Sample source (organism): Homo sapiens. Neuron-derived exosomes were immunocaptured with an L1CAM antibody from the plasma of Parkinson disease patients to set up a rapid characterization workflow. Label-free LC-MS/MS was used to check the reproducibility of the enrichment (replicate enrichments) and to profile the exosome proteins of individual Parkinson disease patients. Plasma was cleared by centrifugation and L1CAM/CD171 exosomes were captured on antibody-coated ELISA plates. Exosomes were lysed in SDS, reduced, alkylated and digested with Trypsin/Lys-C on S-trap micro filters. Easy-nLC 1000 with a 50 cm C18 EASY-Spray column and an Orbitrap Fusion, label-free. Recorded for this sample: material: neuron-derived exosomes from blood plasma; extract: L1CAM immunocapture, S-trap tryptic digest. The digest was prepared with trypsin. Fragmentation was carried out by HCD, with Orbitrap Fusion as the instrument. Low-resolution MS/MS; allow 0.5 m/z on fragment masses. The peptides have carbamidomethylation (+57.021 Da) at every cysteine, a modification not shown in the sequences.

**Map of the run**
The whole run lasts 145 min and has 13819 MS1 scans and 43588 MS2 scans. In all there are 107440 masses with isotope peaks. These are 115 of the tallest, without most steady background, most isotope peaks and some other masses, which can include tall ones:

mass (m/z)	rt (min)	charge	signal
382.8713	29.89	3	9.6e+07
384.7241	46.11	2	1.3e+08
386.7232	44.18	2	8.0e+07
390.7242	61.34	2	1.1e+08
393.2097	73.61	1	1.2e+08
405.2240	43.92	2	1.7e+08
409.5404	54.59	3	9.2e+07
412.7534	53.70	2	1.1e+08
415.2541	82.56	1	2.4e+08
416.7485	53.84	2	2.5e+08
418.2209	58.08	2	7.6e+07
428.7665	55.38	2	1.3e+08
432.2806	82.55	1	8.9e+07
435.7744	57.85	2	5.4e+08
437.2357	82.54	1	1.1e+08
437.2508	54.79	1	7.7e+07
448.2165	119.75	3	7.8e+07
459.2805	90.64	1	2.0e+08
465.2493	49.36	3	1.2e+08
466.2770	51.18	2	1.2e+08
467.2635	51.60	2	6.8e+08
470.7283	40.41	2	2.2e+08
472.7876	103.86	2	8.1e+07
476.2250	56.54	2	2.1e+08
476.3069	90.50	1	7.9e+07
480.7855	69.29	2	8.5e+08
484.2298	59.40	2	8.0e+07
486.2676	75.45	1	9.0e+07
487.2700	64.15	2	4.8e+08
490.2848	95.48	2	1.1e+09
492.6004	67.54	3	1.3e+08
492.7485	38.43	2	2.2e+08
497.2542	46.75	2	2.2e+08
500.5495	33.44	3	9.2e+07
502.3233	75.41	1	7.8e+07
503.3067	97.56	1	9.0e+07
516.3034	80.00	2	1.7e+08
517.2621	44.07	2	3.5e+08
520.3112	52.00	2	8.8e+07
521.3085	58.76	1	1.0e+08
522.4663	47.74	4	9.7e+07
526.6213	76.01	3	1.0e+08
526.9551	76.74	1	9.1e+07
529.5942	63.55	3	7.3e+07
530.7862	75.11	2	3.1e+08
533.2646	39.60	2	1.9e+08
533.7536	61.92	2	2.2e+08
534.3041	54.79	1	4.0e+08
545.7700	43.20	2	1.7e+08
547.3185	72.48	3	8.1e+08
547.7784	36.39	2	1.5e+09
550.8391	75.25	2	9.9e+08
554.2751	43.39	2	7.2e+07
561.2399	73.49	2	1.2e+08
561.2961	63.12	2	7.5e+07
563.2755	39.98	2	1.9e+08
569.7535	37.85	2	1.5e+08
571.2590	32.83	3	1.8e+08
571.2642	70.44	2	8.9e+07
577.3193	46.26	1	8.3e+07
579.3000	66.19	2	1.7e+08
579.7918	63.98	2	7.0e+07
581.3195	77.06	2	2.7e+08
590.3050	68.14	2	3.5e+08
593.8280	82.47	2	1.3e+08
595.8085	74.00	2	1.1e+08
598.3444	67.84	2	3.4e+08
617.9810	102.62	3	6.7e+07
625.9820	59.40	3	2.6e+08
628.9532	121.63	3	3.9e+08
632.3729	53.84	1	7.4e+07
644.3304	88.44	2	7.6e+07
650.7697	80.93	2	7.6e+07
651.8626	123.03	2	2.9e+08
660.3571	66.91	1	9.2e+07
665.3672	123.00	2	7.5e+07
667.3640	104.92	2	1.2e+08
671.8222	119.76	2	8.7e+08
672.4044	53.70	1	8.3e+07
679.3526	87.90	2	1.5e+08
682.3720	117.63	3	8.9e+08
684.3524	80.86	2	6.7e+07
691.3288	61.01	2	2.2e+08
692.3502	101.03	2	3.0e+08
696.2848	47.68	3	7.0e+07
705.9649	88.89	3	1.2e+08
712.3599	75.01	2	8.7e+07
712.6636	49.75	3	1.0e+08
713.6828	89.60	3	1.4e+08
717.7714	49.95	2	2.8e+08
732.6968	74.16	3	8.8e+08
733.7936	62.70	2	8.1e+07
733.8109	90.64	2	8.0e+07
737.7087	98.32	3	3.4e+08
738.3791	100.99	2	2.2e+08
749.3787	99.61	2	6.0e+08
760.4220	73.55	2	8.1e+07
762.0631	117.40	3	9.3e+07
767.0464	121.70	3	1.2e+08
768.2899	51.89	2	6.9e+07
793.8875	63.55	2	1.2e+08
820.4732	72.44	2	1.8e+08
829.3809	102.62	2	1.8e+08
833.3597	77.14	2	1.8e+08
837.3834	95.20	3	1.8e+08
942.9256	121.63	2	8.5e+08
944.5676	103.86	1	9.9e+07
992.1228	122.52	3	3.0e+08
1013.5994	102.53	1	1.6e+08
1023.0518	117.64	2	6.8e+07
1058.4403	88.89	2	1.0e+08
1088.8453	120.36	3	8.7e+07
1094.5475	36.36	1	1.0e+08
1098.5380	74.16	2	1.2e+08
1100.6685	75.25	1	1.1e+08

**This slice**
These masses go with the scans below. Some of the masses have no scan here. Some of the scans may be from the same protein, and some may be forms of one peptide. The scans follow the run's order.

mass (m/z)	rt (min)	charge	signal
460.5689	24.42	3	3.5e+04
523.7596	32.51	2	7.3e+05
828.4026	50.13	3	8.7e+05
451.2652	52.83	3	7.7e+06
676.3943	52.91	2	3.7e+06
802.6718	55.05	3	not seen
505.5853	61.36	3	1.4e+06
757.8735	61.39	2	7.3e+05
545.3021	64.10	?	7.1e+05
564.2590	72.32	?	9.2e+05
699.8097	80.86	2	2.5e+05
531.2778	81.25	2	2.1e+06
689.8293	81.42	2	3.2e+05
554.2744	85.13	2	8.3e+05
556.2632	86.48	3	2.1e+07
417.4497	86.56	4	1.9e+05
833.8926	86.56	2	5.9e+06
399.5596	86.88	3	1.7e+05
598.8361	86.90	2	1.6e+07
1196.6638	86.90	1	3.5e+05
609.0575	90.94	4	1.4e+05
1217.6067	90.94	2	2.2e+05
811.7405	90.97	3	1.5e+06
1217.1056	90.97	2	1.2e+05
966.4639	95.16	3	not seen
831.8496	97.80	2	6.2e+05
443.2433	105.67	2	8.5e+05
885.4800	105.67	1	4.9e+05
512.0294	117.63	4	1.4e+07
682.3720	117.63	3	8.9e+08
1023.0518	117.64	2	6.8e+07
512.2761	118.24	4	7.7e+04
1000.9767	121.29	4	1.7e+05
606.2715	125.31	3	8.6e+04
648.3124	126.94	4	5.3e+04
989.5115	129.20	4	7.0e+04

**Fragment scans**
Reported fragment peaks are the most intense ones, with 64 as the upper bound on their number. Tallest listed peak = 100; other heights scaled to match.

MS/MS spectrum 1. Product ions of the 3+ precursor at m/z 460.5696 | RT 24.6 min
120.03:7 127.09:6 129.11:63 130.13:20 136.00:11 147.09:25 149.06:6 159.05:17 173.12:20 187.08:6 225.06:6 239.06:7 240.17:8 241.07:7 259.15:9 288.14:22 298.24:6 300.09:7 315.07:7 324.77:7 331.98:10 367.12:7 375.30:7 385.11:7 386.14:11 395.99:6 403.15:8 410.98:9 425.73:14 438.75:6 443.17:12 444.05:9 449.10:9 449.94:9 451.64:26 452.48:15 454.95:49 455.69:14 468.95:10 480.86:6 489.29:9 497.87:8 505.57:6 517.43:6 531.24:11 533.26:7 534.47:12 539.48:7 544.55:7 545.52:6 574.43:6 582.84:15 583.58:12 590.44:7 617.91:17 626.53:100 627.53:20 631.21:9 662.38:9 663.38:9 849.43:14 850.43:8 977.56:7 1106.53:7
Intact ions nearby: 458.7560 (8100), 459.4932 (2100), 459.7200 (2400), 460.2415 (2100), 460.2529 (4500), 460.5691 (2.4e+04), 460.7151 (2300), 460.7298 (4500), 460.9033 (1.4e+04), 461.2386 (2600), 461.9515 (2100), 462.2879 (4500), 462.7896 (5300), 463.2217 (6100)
Fragment assignments:
- y1, 147.09
- y3, 403.15
- y7^2, 468.95
- y8^2, 533.26
- y9^2, 582.84
- y10^2, 626.53
- b3, 315.07
- b8, 977.56
- b8^2, 489.29
- y1-H2O, 129.11
- y3-NH3, 386.14
- b3-NH3, 298.24
- parent-H2O^3, 454.95
- F immonium, 120.03
Likeliest peptide: KSVEDRFDQQK
ID confidence: 0.90

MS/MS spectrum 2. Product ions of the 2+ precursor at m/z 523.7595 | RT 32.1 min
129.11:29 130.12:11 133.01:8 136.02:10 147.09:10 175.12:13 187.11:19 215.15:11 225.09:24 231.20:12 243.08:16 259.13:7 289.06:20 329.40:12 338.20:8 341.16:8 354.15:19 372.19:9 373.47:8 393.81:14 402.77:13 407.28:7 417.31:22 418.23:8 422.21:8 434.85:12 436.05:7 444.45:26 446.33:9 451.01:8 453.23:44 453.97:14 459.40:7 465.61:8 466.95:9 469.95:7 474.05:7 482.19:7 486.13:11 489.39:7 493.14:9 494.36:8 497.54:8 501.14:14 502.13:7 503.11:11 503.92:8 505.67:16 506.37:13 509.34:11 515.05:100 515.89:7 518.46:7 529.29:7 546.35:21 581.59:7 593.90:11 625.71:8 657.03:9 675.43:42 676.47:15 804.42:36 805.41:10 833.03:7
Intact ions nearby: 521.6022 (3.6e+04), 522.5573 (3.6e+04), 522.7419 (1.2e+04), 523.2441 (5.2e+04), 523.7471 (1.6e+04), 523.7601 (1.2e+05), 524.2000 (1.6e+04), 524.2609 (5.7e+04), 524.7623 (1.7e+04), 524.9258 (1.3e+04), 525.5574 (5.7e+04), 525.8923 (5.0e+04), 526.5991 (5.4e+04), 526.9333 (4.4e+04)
Fragment assignments:
- y1, 175.12
- y2, 289.06
- y3, 417.31
- y4, 546.35
- y5, 675.43
- y5^2, 338.20
- y6, 804.42
- y6^2, 402.77
- y7^2, 459.40
- b2, 243.08
- b3, 372.19
- b4, 501.14
- y4-NH3, 529.29
- b2-H2O, 225.09
- b3-H2O, 354.15
- a2, 215.15
- parent-H2O^2, 515.05
- y3 13C, 418.23
- y5 13C, 676.47
- y6 13C, 805.41
Likeliest peptide: EIEEEKNR
ID confidence: 0.45
Not ruled out: EEIEEKNR (0.30)

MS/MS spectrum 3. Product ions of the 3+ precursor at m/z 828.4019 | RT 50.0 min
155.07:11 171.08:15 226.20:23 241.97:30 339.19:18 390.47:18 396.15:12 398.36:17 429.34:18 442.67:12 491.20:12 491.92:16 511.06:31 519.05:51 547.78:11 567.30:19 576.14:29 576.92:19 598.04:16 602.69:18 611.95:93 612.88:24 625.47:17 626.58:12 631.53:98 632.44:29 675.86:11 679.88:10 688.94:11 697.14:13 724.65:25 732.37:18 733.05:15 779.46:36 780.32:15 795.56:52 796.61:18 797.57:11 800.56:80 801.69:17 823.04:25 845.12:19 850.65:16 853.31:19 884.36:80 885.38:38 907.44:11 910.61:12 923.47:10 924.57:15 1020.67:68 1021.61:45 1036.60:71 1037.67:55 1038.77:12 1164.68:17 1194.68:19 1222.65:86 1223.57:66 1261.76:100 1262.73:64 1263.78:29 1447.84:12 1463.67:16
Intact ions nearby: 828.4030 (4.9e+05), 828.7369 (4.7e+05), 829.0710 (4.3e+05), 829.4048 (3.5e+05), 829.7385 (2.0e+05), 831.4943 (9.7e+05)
Fragment assignments:
- y3^2, 171.08
- y8, 853.31
- y9, 910.61
- y14^2, 697.14
Likeliest peptide: GATGDIFGAEN[Deamidated]GAPGEQGLQGLTGHK
ID confidence: 0.25
Not ruled out: GATGDIFGAENGAPGEQGLQGLTGHK via the M+1 peak (0.25)
From: Collagen alpha-6(IV) chain (COL4A6, Q14031), if the peptide is right

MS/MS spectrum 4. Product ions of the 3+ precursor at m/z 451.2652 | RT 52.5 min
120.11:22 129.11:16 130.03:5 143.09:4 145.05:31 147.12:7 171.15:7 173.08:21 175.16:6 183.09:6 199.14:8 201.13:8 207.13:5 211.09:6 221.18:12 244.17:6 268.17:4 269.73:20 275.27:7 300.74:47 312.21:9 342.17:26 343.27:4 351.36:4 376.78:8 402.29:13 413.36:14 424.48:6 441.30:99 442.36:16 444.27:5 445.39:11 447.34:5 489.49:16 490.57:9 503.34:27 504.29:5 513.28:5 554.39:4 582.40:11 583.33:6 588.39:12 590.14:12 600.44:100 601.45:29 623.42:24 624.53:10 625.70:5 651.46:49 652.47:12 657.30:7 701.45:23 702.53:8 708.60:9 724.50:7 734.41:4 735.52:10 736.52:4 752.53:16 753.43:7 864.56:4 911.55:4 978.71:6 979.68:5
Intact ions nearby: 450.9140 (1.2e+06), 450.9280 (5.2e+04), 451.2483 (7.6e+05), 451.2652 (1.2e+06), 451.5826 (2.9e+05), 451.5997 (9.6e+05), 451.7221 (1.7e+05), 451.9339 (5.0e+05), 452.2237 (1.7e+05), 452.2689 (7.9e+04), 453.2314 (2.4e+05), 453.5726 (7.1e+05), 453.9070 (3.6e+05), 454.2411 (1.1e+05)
Fragment assignments:
- y1, 175.16
- y2^2, 145.05
- y3, 402.29
- y4, 503.34
- y5, 600.44
- y5^2, 300.74
- y6, 701.45
- y6^2, 351.36
- y8, 911.55
- b3, 342.17
- b4, 441.30
- b4^2, 221.18
- b5^2, 269.73
- b6, 651.46
- b7, 752.53
- b7^2, 376.78
- y5-H2O, 582.40
- y8-H2O^2, 447.34
- a1, 129.11
- a4, 413.36
- parent-H2O^3, 445.39
- b4 13C, 442.36
- y4 13C, 504.29
- y5 13C, 601.45
- b6 13C, 652.47
- y6 13C, 702.53
- b7 13C, 753.43
Likeliest peptide: RNAVPITPTLNR
ID confidence: 0.99
From: Alpha-S2-casein (CSN1S2, P02663, Bos taurus), a common contaminant

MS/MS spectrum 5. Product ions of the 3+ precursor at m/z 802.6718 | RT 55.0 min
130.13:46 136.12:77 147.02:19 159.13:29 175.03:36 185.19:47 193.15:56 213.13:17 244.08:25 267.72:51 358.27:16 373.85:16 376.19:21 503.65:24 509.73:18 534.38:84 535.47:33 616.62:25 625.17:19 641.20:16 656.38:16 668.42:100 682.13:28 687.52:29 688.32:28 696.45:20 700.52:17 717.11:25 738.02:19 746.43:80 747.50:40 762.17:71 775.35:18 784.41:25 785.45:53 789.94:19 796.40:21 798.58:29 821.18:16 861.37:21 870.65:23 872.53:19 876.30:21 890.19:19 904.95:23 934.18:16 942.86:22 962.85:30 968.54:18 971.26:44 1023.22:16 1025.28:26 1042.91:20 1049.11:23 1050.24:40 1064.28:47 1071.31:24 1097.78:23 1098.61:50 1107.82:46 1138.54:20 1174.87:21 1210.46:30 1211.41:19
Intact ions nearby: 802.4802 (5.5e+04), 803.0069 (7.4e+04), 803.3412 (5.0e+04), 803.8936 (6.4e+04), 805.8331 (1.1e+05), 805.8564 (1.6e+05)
Fragment assignments:
- y2, 193.15
- y11, 1071.31
- y24^2, 1174.87
- b8, 696.45
- b13^2, 625.17
- b14^2, 668.42
- b15^2, 717.11
- b16^2, 798.58
- b18^2, 870.65
- b20^2, 942.86
- b21^2, 971.26
- b22^2, 1064.28
- b23^2, 1107.82
- b18-H2O^2, 861.37
- b23-H2O^2, 1098.61
- a9, 796.40
- b12-H2O^2 or b6-H2O, 534.38
- Y immonium, 136.12
- W immonium, 159.13
Likeliest peptide: GRHGSGSGQSSSYSPYGSGSGWSSS
ID confidence: 0.90
From: Hornerin (HRNR, Q86YZ3), a common contaminant

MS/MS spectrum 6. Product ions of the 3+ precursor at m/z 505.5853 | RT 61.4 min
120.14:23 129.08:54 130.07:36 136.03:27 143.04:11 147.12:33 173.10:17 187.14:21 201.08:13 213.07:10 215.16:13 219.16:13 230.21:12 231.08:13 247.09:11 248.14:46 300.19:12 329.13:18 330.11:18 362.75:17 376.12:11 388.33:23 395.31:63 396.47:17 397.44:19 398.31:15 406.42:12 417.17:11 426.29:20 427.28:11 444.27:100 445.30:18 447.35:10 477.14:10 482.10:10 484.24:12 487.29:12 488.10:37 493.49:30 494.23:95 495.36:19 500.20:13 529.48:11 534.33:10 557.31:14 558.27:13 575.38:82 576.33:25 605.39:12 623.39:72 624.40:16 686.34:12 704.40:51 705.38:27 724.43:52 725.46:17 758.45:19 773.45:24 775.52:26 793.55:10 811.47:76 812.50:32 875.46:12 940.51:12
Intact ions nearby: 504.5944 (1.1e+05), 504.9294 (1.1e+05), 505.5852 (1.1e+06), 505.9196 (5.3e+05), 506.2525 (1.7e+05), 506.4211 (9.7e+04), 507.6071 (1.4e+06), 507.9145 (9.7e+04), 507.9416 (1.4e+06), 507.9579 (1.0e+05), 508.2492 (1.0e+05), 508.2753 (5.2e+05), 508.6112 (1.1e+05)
Fragment assignments:
- y1, 147.12
- y2, 248.14
- y3, 395.31
- y4, 494.23
- y5, 623.39
- y6, 724.43
- y6^2, 362.75
- y7, 811.47
- y7^2, 406.42
- y8, 940.51
- b2, 230.21
- b4, 444.27
- b5, 575.38
- b6, 704.40
- y1-H2O, 129.08
- y5-H2O, 605.39
- b4-H2O, 426.29
- b5-H2O, 557.31
- b6-H2O, 686.34
- F immonium, 120.14
- b4 13C, 445.30
- y4 13C, 495.36
- b5 13C, 576.33
- y5 13C, 624.40
- b6 13C, 705.38
- y6 13C, 725.46
- y7 13C, 812.50
Likeliest peptide: KTVDMESTEVFTK
ID confidence: 0.99
From: Alpha-S2-casein (CSN1S2, P02663, Bos taurus), a common contaminant

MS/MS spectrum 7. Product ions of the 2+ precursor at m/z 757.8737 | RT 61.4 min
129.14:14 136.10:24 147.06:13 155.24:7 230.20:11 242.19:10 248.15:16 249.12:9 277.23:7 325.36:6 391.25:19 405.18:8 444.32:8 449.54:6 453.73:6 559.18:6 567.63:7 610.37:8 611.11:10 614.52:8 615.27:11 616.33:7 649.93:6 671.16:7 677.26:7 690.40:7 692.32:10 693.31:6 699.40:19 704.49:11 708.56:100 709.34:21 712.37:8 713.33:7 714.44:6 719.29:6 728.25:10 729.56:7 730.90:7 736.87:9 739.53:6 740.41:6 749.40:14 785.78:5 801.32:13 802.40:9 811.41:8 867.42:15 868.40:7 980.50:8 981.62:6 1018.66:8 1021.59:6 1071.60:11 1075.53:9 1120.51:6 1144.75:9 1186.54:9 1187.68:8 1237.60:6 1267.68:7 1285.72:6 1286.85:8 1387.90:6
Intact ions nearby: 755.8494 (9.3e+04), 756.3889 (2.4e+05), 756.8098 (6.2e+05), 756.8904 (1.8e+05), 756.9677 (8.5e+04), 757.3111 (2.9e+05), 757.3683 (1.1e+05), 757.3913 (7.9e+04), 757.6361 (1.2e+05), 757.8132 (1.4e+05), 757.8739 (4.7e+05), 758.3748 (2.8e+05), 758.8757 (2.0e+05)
The same neutral mass as scan 6, at another charge and at about the same time. Recurring here: scan 6's b2, b4, b6, y1, y2 and y7.
Fragment assignments:
- y1, 147.06
- y2, 248.15
- y7, 811.41
- y9, 1071.60
- y10, 1186.54
- y11, 1285.72
- b2, 230.20
- b4, 444.32
- b6, 704.49
- b9, 1021.59
- b10, 1120.51
- y1-H2O, 129.14
- y10 13C, 1187.68
Likeliest peptide: KTVDMESTEVFTK
ID confidence: 0.90
From: Alpha-S2-casein (CSN1S2, P02663, Bos taurus), a common contaminant

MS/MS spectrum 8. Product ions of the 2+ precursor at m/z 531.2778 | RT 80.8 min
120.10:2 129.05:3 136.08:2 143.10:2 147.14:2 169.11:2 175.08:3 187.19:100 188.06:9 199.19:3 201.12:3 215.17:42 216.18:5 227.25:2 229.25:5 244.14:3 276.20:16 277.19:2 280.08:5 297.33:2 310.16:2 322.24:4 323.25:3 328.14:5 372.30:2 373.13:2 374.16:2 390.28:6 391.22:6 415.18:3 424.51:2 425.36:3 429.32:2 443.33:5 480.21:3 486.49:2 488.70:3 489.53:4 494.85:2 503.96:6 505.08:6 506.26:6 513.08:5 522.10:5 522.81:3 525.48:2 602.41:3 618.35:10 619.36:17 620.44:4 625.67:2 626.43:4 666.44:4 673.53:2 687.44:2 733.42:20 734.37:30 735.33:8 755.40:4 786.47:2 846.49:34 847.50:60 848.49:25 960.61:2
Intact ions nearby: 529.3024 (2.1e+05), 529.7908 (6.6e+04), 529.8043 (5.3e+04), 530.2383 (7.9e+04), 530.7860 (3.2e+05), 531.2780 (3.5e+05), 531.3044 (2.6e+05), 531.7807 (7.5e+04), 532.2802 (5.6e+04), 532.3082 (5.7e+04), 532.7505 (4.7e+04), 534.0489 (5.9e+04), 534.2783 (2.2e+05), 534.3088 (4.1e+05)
Fragment assignments:
- y1, 147.14
- y2, 276.20
- y5, 618.35
- y6, 733.42
- y7, 846.49
- b2, 216.18
- b7, 786.47
- y1-H2O, 129.05
- b2-NH3, 199.19
Likeliest peptide: KSLDNEVEK
ID confidence: 0.98
From: Nostrin (NOSTRIN, Q8IVI9)

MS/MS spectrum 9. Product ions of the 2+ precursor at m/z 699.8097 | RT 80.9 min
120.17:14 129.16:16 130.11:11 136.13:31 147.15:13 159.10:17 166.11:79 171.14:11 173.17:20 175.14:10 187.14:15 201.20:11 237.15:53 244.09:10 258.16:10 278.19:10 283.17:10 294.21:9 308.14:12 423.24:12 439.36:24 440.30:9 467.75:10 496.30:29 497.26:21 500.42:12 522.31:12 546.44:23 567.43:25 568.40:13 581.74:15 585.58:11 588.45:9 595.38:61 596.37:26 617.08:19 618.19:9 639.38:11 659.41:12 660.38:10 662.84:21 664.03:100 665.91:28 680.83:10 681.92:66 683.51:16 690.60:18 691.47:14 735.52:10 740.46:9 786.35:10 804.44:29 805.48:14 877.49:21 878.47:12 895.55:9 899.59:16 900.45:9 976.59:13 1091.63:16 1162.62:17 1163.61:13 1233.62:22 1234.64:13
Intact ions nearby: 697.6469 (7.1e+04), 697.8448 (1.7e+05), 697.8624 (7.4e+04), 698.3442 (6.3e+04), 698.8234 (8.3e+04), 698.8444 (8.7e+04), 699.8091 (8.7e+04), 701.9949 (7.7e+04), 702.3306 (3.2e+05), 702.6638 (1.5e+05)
Fragment assignments:
- y1, 166.11
- y2, 237.15
- y3, 308.14
- y4, 423.24
- y5, 522.31
- y8, 804.44
- b3, 439.36
- b4, 496.30
- b5, 595.38
- b8, 877.49
- b9, 976.59
- b10, 1091.63
- b11, 1162.62
- b12, 1233.62
- a5, 567.43
- W immonium, 159.10
- b3 13C, 440.30
- b5 13C, 596.37
- y8 13C, 805.48
- b8 13C, 878.47
- b11 13C, 1163.61
- b12 13C, 1234.64
Likeliest peptide: DWHGVPGQVDAAM[Oxidation]
ID confidence: 0.99
From: Vitronectin (VTN, P04004)

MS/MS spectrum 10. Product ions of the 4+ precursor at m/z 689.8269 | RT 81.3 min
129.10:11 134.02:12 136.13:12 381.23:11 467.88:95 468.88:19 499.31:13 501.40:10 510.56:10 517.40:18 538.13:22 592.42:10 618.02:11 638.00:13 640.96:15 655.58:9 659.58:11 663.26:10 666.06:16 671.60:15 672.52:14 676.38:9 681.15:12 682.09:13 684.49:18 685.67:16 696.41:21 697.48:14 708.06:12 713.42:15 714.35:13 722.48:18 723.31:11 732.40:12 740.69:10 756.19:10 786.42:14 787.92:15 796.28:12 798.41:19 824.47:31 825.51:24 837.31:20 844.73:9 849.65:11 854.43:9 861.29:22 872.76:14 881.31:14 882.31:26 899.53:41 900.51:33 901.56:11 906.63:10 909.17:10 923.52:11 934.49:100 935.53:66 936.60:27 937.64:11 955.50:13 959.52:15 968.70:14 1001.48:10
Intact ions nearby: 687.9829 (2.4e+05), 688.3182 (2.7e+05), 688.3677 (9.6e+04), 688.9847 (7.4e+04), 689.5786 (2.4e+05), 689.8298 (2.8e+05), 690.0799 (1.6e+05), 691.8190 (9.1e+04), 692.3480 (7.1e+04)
Fragment assignments:
- y6, 722.48
- y7, 837.31
- y8, 934.49
- y8^2, 467.88
- y22^3, 824.47
- b6, 671.60
- b7, 786.42
- b8, 899.53
- b14^2, 740.69
- y6 13C, 723.31
- y8 13C, 935.53
Likeliest peptide: EGVQKEDIPPADLSDQVPDTESETR via the M+1 peak
ID confidence: 0.75
Not ruled out: EGVQ[Deamidated]KEDIPPADLSDQVPDTESETR (0.05)
From: Complement C3 (C3, P01024), if the peptide is right

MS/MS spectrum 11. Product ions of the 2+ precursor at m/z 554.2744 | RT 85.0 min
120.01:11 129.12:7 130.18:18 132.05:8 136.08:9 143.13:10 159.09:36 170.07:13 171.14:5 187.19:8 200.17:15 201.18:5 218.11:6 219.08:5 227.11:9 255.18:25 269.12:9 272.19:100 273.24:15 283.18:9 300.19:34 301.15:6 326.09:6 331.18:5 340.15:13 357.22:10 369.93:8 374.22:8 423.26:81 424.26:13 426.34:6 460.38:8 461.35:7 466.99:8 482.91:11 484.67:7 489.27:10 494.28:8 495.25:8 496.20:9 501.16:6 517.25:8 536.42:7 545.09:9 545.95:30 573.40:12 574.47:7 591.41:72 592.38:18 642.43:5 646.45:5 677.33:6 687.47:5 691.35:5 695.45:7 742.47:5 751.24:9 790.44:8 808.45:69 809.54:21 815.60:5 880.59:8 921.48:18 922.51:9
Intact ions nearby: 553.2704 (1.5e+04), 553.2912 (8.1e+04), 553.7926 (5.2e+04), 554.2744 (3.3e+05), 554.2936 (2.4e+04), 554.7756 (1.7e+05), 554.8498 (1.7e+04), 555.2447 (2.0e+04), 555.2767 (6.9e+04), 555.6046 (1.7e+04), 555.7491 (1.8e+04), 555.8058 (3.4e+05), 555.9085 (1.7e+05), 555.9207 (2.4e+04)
Fragment assignments:
- y2, 331.18
- y4, 517.25
- y5, 677.33
- y6, 808.45
- y7, 921.48
- b2, 187.19
- b3, 300.19
- b5, 591.41
- y6-H2O, 790.44
- b5-H2O, 573.40
- a2, 159.09
- a3, 272.19
- b5 13C, 592.38
- y6 13C, 809.54
- y7 13C, 922.51
Likeliest peptide: VSLMCEGRR
ID confidence: 0.90
From: Synaptotagmin-10 (SYT10, Q6XYQ8)

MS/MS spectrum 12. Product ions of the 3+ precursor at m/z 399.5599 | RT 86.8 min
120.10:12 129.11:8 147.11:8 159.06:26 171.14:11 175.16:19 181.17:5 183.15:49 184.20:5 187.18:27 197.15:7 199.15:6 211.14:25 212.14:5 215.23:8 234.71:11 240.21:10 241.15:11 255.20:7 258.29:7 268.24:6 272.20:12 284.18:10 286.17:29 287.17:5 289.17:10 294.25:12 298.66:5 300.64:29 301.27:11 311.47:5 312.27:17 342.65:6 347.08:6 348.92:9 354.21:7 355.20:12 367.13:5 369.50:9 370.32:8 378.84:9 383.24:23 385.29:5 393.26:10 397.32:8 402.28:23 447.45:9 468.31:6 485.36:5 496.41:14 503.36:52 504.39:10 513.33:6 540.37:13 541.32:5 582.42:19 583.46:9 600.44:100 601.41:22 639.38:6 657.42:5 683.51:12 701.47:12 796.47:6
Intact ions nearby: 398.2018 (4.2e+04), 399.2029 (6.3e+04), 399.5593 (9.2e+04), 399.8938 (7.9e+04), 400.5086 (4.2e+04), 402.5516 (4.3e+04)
Relative to scan 4, this peptide measures about 155.12 Da lighter. The peaks in common include scan 4's y1, y3, y4, y5, y5^2 and y6. Moved by the same mass: scan 4's b3 to 187.18 (b2 here), b4 to 286.17 (b3 here), b6 to 496.41 (b5 here).
Fragment assignments:
- y1, 175.16
- y2, 289.17
- y3, 402.28
- y4, 503.36
- y5, 600.44
- y5^2, 300.64
- y6, 701.47
- b2, 187.18
- b3, 286.17
- b4, 383.24
- b5, 496.41
- y2-NH3, 272.20
- y3-NH3, 385.29
- y4-H2O, 485.36
- y5-H2O, 582.42
- y8-H2O^2, 447.45
- b3-H2O, 268.24
- a2, 159.06
- a3, 258.29
- y4 13C, 504.39
- y5-H2O 13C, 583.46
- y5 13C, 601.41
Likeliest peptide: N[Deamidated]AVPITPTLNR
ID confidence: 0.98
From: Alpha-S2-casein (CSN1S2, P02663, Bos taurus), a common contaminant

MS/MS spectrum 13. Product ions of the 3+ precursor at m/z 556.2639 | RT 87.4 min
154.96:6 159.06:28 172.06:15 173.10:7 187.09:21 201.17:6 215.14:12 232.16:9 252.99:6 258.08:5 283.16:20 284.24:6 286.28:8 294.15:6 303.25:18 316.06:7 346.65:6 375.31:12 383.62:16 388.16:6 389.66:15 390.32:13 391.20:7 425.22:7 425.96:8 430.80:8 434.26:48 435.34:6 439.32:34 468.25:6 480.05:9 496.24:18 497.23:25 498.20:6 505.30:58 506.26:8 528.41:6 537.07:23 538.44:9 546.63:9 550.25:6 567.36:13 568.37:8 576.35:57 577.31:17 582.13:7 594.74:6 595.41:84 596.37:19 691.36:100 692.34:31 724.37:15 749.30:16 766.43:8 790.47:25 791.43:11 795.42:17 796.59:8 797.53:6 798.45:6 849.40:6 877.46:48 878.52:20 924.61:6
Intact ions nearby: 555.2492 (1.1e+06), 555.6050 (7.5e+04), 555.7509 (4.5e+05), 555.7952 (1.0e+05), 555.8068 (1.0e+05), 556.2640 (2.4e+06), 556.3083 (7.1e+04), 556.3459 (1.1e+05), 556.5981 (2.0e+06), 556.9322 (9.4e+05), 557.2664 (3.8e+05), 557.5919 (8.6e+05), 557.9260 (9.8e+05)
Against scan 9, the neutral mass is about 268.17 Da heavier. Recurring here: that scan's b4, b5 and b8. Shifted by that mass: scan 9's y1 to 434.26 (y4 here), y2 to 505.30 (y5 here), y3 to 576.35 (y6 here), y4 to 691.36 (y7 here), y5 to 790.47 (y8 here).
Fragment assignments:
- y2, 232.16
- y3, 303.25
- y4, 434.26
- y5, 505.30
- y6, 576.35
- y7, 691.36
- y8, 790.47
- y11^2, 537.07
- b4, 496.24
- b5, 595.41
- b7, 749.30
- b7^2, 375.31
- b8, 877.46
- b10^2, 546.63
- y2-NH3, 215.14
- y3-NH3, 286.28
- a4, 468.25
- a5, 567.36
- b8^2 or b3, 439.32
- W immonium, 159.06
- y4 13C, 435.34
- y5 13C, 506.26
- b5 13C, 596.37
- y8 13C, 791.43
- b8 13C, 878.52
Likeliest peptide: DWHGVPGQVDAAMAGR
ID confidence: 0.99
From: Vitronectin (VTN, P04004)

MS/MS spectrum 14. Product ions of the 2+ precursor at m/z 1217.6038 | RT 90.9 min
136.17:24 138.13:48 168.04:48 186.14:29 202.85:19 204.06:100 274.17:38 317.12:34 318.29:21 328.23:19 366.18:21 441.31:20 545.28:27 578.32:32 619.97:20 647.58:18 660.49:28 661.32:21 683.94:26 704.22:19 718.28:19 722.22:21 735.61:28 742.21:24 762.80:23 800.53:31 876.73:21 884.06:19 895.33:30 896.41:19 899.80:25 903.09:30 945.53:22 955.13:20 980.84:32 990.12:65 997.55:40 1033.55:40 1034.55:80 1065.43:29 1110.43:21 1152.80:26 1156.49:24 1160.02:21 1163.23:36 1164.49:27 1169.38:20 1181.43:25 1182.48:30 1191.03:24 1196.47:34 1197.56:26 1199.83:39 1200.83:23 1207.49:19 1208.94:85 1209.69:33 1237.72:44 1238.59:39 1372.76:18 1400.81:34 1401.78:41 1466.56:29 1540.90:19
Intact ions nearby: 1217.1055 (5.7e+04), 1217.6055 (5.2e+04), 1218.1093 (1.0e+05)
Fragment assignments:
- y2, 204.06
- y3, 317.12
- y5, 545.28
- y6, 660.49
- y9, 1033.55
- y10, 1196.47
- y13, 1540.90
- y17^2, 997.55
- b3, 328.23
- b4, 441.31
- b5, 578.32
- b10, 1110.43
- b11^2, 619.97
- b12, 1401.78
- b16^2, 945.53
- y2-H2O, 186.14
- parent-H2O^2, 1208.94
- Y immonium, 136.17
- y10 13C, 1197.56
Likeliest peptide: AQQIHSQTSQ[Deamidated]QYPLYDLDLGK
ID confidence: 0.45
Not ruled out: AQQIHSQ[Deamidated]TSQQYPLYDLDLGK (0.40); AQQIHSQTSQQ[Deamidated]YPLYDLDLGK (0.10)
From: Desmoplakin (DSP, P15924)

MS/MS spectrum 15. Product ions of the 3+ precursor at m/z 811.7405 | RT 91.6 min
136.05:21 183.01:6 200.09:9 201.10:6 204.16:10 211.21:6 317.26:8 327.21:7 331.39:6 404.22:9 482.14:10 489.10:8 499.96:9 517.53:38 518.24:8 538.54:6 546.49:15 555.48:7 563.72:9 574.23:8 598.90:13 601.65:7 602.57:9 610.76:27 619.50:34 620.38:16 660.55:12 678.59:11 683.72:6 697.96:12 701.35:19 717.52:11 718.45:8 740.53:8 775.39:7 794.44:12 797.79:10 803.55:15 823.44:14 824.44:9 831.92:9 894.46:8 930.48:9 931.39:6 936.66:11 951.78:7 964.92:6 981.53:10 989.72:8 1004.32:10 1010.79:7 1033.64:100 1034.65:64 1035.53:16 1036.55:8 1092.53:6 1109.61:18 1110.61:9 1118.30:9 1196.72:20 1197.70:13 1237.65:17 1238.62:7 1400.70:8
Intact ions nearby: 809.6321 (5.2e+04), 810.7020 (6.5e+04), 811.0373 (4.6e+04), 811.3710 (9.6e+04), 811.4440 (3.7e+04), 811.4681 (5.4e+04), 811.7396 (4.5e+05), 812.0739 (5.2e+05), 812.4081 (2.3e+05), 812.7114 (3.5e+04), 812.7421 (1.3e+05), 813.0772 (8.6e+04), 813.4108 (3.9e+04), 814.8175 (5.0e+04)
Fragment assignments:
- y2, 204.16
- y3, 317.26
- y6, 660.55
- y7, 823.44
- y8, 936.66
- y9, 1033.64
- y9^2, 517.53
- y10, 1196.72
- y10^2, 598.90
- b2, 200.09
- b8, 894.46
- b9, 981.53
- b10, 1109.61
- b10^2, 555.48
- b11, 1237.65
- b11^2, 619.50
- b12, 1400.70
- b7-H2O, 775.39
- b10-NH3, 1092.53
- b10-H2O^2, 546.49
- b13-H2O^2, 740.53
- Y immonium, 136.05
- y7 13C, 824.44
- y9 13C, 1034.65
- b10 13C, 1110.61
- y10 13C, 1197.70
- b11 13C, 1238.62
Likeliest peptide: AQQIHSQTSQQYPLYDLDLGK
ID confidence: 0.99
From: Desmoplakin (DSP, P15924)

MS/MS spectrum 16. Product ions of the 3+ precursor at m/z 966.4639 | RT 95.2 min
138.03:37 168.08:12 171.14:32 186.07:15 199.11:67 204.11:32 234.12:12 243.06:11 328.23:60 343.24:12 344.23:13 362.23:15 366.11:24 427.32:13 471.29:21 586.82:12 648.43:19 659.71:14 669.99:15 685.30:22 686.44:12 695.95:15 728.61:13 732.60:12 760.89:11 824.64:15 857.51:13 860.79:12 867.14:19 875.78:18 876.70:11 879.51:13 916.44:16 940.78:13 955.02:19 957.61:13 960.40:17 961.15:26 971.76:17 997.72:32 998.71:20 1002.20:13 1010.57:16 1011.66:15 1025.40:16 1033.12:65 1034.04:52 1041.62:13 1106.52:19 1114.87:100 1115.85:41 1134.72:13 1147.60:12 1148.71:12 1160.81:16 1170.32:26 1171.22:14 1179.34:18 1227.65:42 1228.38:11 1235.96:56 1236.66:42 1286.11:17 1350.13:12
Fragment assignments:
- y2, 234.12
- y3, 362.23
- y6, 685.30
- y6^2, 343.24
- y9, 1010.57
- y10, 1147.60
- y13^2, 760.89
- y16^2, 940.78
- y17^2, 997.72
- y18^2, 1033.12
- y19^2, 1114.87
- y20^2, 1179.34
- y21^2, 1235.96
- y21^3, 824.64
- y22^3, 857.51
- y23^2, 1350.13
- b2, 199.11
- b3, 328.23
- b4, 427.32
- b15^2, 875.78
- y3-H2O, 344.23
- b18-H2O^2, 1041.62
- a2, 171.14
- y6 13C, 686.44
Likeliest peptide: VVEVNQYANECAEEN[Deamidated]HPDLPLIQSK
ID confidence: 0.25
Not ruled out: VVEVNQYANECAEENHPDLPLIQSK via the M+1 peak (0.25); VVEVN[Deamidated]QYANECAEENHPDLPLIQSK (0.15); VVEVNQYAN[Deamidated]ECAEENHPDLPLIQSK (0.10)
From: Spectrin alpha chain, erythrocytic 1 (SPTA1, P02549), if the peptide is right

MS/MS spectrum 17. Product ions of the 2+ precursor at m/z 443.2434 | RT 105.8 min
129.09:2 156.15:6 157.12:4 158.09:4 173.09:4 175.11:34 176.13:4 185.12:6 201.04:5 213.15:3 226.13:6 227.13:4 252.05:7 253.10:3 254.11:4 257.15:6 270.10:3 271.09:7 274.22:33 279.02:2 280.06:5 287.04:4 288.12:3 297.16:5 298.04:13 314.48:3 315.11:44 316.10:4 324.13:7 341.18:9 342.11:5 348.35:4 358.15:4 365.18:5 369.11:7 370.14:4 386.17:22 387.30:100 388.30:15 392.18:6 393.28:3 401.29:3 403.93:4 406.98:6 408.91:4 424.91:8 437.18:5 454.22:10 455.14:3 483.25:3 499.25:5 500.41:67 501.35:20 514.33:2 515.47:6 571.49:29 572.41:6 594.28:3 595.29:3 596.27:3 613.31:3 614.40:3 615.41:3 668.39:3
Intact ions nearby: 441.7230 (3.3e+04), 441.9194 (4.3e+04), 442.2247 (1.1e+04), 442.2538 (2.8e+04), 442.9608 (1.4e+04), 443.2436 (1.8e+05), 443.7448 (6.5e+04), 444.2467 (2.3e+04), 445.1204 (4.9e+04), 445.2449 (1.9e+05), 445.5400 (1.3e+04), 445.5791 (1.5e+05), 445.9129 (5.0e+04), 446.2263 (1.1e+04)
Fragment assignments:
- y1, 175.11
- y3, 387.30
- y4, 500.41
- b3, 271.09
- b4, 386.17
- b5, 499.25
- b6, 596.27
- b3-NH3, 254.11
- y3 13C, 388.30
- y4 13C, 501.35
Likeliest peptide: KAADLPDR
ID confidence: 0.99
From: Sodium- and chloride-dependent GABA transporter 1 (SLC6A1, P30531)

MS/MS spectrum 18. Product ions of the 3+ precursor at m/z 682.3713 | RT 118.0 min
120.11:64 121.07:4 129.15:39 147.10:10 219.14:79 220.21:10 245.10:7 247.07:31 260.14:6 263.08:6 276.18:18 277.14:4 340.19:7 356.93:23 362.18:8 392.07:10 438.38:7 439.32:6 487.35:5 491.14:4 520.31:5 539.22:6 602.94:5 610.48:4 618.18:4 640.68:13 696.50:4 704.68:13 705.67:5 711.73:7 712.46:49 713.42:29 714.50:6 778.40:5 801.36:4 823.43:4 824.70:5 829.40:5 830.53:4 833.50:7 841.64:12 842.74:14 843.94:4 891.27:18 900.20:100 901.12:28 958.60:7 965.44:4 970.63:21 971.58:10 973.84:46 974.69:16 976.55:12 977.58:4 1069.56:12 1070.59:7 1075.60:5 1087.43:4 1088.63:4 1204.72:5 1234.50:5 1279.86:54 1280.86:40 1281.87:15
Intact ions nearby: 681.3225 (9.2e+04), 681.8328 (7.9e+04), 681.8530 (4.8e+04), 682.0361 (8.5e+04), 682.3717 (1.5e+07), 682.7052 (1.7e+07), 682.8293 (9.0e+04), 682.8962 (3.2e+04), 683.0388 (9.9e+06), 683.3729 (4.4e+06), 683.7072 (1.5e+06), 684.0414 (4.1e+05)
Fragment assignments:
- y1, 147.10
- y2, 260.14
- y4, 487.35
- y6, 712.46
- y6^2, 356.93
- y7, 841.64
- y8, 970.63
- y9, 1069.56
- y11, 1279.86
- y11^2, 640.68
- y12^2, 704.68
- y14^2, 842.74
- y15^2, 900.20
- y16^2, 973.84
- b2, 247.07
- b3, 362.18
- b4, 491.14
- b8, 976.55
- b9, 1075.60
- b10, 1204.72
- b10^2, 602.94
- y1-H2O, 129.15
- y7-H2O, 823.43
- y15-H2O^2, 891.27
- b8-H2O, 958.60
- a2, 219.14
- F immonium, 120.11
- y6 13C, 713.42
- y8 13C, 971.58
- b8 13C, 977.58
- y9 13C, 1070.59
- y11 13C, 1280.86
Likeliest peptide: VFDEFKPLVEEPQNLIK
ID confidence: 0.99
From: Albumin (ALB, P02768)

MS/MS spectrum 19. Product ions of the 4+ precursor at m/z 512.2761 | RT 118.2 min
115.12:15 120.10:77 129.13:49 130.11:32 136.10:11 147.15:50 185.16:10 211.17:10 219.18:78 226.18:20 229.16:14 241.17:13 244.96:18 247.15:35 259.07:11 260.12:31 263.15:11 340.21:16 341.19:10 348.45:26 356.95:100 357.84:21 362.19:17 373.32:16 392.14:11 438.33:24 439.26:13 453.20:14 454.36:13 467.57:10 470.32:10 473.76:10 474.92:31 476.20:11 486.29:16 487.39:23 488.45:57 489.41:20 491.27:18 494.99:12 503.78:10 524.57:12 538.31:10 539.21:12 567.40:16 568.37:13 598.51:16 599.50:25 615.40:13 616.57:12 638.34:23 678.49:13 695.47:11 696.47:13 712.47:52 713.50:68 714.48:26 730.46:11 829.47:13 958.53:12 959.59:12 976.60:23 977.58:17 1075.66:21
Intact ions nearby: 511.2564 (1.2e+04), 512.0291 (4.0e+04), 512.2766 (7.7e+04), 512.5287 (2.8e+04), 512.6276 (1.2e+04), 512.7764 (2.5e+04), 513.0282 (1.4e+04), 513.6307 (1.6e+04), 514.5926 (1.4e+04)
Relative to scan 18, the neutral mass is about 0.98 Da heavier. Recurring here: scan 18's b2, b3, b4, b8, b9, y1 and y2.
Fragment assignments:
- y1, 147.15
- y2, 260.12
- y3, 373.32
- y4, 488.45
- y4^2, 244.96
- y6, 713.50
- y8^2, 486.29
- b2, 247.15
- b3, 362.19
- b4, 491.27
- b5, 638.34
- b8, 976.60
- b9, 1075.66
- b9^2, 538.31
- y1-H2O, 129.13
- y6-H2O, 695.47
- b2-H2O, 229.16
- b8-H2O, 958.53
- a2, 219.18
- y4-H2O or y12^3, 470.32
- F immonium, 120.10
- y4 13C, 489.41
- y6 13C, 714.48
- b8 13C, 977.58
Likeliest peptide: VFDEFKPLVEEPQN[Deamidated]LIK
ID confidence: 0.65
Not ruled out: VFDEFKPLVEEPQ[Deamidated]NLIK (0.25)
From: Albumin (ALB, P02768)

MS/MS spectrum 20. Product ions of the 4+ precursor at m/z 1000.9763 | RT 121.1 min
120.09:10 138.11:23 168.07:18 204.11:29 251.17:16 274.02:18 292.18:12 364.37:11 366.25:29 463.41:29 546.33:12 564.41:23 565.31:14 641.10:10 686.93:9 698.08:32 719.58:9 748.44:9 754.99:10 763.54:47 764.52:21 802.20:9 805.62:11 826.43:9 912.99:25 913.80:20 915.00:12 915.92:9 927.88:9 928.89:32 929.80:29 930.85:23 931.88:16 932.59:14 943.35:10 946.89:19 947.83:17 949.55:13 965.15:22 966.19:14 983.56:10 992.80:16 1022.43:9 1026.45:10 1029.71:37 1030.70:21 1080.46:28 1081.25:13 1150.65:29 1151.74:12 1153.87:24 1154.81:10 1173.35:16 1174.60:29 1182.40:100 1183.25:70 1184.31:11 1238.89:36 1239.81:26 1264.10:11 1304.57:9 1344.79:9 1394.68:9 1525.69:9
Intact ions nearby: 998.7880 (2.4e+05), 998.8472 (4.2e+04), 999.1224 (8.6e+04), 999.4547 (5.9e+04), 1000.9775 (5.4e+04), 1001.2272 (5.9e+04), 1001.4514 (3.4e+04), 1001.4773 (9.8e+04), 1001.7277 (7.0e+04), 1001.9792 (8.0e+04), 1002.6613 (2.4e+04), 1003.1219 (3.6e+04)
Fragment assignments:
- y5, 719.58
- y7, 949.55
- y17^2, 1029.71
- y17^3, 686.93
- y18^2, 1080.46
- y19^2, 1153.87
- y20^2, 1182.40
- y21^2, 1238.89
- y21^3, 826.43
- y22^2, 1304.57
- b2, 251.17
- b3, 364.37
- b4, 463.41
- b5, 564.41
- b7, 748.44
- b8, 805.62
- b10, 1022.43
- b12^2, 641.10
- b13, 1394.68
- b13^2, 698.08
- b14, 1525.69
- b14^2, 763.54
- b5-H2O, 546.33
- b17-H2O^2, 912.99
Likeliest peptide: HLIVTPSGCGEQ[Deamidated]NMIGM[Oxidation]TPTVIAVHYLDETEQWEK
ID confidence: 0.50
Not ruled out: HLIVTPSGCGEQN[Deamidated]MIGM[Oxidation]TPTVIAVHYLDETEQWEK (0.45)
From: Complement C3 (C3, P01024)

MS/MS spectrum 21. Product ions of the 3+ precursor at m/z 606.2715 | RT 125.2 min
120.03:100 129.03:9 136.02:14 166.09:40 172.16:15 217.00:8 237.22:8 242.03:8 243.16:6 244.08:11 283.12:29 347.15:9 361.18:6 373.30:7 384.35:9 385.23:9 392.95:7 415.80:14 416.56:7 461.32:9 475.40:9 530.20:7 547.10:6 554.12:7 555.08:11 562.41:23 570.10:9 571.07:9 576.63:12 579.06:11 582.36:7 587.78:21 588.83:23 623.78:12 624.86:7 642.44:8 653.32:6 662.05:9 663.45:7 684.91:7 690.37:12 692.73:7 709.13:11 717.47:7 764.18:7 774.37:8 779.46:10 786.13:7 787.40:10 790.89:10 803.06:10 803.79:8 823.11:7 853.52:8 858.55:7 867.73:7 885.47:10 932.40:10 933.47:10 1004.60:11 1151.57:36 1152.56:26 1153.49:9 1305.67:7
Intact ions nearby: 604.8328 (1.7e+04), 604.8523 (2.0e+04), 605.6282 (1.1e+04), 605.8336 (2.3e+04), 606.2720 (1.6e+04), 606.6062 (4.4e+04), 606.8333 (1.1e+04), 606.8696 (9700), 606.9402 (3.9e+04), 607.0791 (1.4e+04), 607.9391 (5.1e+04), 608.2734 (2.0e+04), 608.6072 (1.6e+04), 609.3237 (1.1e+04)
Fragment assignments:
- y1, 166.09
- y2, 237.22
- y3, 384.35
- b2, 129.03
- b4, 373.30
- b9, 1004.60
- b10, 1151.57
- b10^2, 576.63
- b12, 1305.67
- b12^2, 653.32
- b13^2, 717.47
- b14^2, 790.89
- F immonium, 120.03
- Y immonium, 136.02
- b10 13C, 1152.56
Likeliest peptide: AGEDPHSFYFPGQFAF
ID confidence: 0.99
From: Retinoic acid receptor responder protein 2 (RARRES2, Q99969)

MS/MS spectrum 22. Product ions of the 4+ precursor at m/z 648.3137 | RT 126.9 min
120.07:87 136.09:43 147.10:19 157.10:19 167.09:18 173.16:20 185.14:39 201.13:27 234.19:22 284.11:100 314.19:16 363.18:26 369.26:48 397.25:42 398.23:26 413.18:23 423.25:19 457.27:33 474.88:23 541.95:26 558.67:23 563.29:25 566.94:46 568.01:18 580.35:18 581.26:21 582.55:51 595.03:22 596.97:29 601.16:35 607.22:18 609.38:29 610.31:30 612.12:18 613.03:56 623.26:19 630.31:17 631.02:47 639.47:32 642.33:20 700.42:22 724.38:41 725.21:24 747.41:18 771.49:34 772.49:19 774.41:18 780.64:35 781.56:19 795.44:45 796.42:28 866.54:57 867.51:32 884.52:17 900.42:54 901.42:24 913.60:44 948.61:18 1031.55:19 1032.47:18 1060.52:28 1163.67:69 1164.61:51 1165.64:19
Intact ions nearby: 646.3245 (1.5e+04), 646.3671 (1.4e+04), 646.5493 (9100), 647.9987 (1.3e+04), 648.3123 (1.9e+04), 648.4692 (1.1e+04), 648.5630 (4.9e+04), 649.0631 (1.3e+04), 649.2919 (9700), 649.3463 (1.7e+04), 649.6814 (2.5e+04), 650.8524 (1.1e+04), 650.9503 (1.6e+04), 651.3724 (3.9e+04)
Fragment assignments:
- y1, 147.10
- y2, 234.19
- y3, 363.18
- y5, 609.38
- y6, 724.38
- y7, 795.44
- y8, 866.54
- y11, 1163.67
- y11^2, 582.55
- y15^2, 780.64
- b2, 185.14
- b3, 314.19
- b4, 413.18
- b7, 771.49
- b8, 900.42
- b9, 1031.55
- b2-H2O, 167.09
- a2, 157.10
- F immonium, 120.07
- y6 13C, 725.21
- b7 13C, 772.49
- y7 13C, 796.42
- y8 13C, 867.51
- b8 13C, 901.42
- y11 13C, 1164.61
Likeliest peptide: IAEVENDEMPADLPSLAADFVESK
ID confidence: 0.99
From: Albumin (ALB, P02768)

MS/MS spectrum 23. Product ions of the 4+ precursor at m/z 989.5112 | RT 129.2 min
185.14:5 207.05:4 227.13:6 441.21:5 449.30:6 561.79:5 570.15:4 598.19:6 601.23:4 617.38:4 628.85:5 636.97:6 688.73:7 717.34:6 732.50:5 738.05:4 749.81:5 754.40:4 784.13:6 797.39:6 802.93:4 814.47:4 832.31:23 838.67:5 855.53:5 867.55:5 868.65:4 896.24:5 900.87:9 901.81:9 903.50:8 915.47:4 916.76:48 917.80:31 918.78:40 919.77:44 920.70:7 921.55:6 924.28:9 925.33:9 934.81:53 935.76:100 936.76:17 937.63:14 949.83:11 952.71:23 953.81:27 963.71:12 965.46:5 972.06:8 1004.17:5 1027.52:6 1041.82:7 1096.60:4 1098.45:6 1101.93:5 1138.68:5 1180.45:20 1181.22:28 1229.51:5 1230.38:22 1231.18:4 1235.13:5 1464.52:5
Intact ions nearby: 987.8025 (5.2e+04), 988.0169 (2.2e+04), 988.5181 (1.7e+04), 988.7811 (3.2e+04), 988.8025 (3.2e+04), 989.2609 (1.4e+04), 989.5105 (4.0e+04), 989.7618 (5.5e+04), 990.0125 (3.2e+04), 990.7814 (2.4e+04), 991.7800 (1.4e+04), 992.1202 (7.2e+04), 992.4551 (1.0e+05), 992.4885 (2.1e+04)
Fragment assignments:
- y5, 601.23
- y10, 1096.60
- y15^2, 832.31
- y16^2, 867.55
- y17^2, 924.28
- y21^2, 1180.45
- y25^3, 900.87
- y27^2, 1464.52
- b2, 185.14
- b5, 441.21
- b6, 570.15
- b11, 1027.52
Likeliest peptide: AIAANEADAVTLDAGLVYDAYLAPNNLKPVVAEFYGSK via the M+1 peak
ID confidence: 0.85
From: Serotransferrin (TF, P02787)

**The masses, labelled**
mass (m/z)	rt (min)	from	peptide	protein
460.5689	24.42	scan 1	KSVEDRFDQQK	-
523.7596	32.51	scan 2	EIEEEKNR (only a guess)	-
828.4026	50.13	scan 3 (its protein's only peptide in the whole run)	GATGDIFGAEN[Deamidated]GAPGEQGLQGLTGHK (only a guess)	COL4A6, if the peptide is right (rests on one peptide)
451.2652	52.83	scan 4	RNAVPITPTLNR	CSN1S2 of Bos taurus, a contaminant
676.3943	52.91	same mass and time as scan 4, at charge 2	RNAVPITPTLNR	CSN1S2 of Bos taurus, a contaminant
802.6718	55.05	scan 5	GRHGSGSGQSSSYSPYGSGSGWSSS	HRNR, a contaminant
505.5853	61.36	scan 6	KTVDMESTEVFTK	CSN1S2 of Bos taurus, a contaminant
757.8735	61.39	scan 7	KTVDMESTEVFTK	CSN1S2 of Bos taurus, a contaminant
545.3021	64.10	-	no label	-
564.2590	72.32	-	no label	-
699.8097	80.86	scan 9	DWHGVPGQVDAAM[Oxidation]	VTN
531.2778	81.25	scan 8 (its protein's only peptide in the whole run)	KSLDNEVEK	NOSTRIN (rests on one peptide)
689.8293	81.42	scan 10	EGVQKEDIPPADLSDQVPDTESETR via the M+1 peak (uncertain)	C3, if the peptide is right
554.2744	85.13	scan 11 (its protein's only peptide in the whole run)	VSLMCEGRR	SYT10 (rests on one peptide)
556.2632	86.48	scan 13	DWHGVPGQVDAAMAGR	VTN
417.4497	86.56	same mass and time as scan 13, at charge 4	DWHGVPGQVDAAMAGR	VTN
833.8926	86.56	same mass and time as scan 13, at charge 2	DWHGVPGQVDAAMAGR	VTN
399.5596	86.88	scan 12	N[Deamidated]AVPITPTLNR	CSN1S2 of Bos taurus, a contaminant
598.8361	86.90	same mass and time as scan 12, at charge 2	N[Deamidated]AVPITPTLNR	CSN1S2 of Bos taurus, a contaminant
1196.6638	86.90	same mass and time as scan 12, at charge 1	N[Deamidated]AVPITPTLNR	CSN1S2 of Bos taurus, a contaminant
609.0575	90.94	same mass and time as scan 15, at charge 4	AQQIHSQTSQQYPLYDLDLGK	DSP
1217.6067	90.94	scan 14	AQQIHSQTSQ[Deamidated]QYPLYDLDLGK (site uncertain)	DSP
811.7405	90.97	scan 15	AQQIHSQTSQQYPLYDLDLGK	DSP
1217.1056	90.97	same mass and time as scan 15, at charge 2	AQQIHSQTSQQYPLYDLDLGK	DSP
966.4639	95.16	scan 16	VVEVNQYANECAEEN[Deamidated]HPDLPLIQSK (only a guess)	SPTA1, if the peptide is right
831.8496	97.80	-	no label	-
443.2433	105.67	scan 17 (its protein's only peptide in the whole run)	KAADLPDR	SLC6A1 (rests on one peptide)
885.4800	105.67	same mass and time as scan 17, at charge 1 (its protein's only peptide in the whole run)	KAADLPDR	SLC6A1 (rests on one peptide)
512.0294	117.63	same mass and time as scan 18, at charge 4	VFDEFKPLVEEPQNLIK	ALB
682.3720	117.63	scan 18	VFDEFKPLVEEPQNLIK	ALB
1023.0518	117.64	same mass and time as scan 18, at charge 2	VFDEFKPLVEEPQNLIK	ALB
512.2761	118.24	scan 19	VFDEFKPLVEEPQN[Deamidated]LIK (site uncertain)	ALB
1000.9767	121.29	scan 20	HLIVTPSGCGEQ[Deamidated]NMIGM[Oxidation]TPTVIAVHYLDETEQWEK (site uncertain)	C3
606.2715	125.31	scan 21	AGEDPHSFYFPGQFAF	RARRES2
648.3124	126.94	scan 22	IAEVENDEMPADLPSLAADFVESK	ALB
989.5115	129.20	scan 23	AIAANEADAVTLDAGLVYDAYLAPNNLKPVVAEFYGSK via the M+1 peak	TF

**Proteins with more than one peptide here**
- Scans 4, 6, 7 and 12: 3 peptides of Alpha-S2-casein (CSN1S2, P02663, Bos taurus), a common contaminant. These scans cover residues 129-140 and 152-164 of its 222 residues.
- Scans 9 and 13: 2 peptides of Vitronectin (VTN, P04004). These scans cover residues 338-353 of its 478 residues.
- Scans 18, 19 and 22: 2 peptides of Albumin (ALB, P02768). These scans cover residues 314-337 and 397-413 of its 609 residues.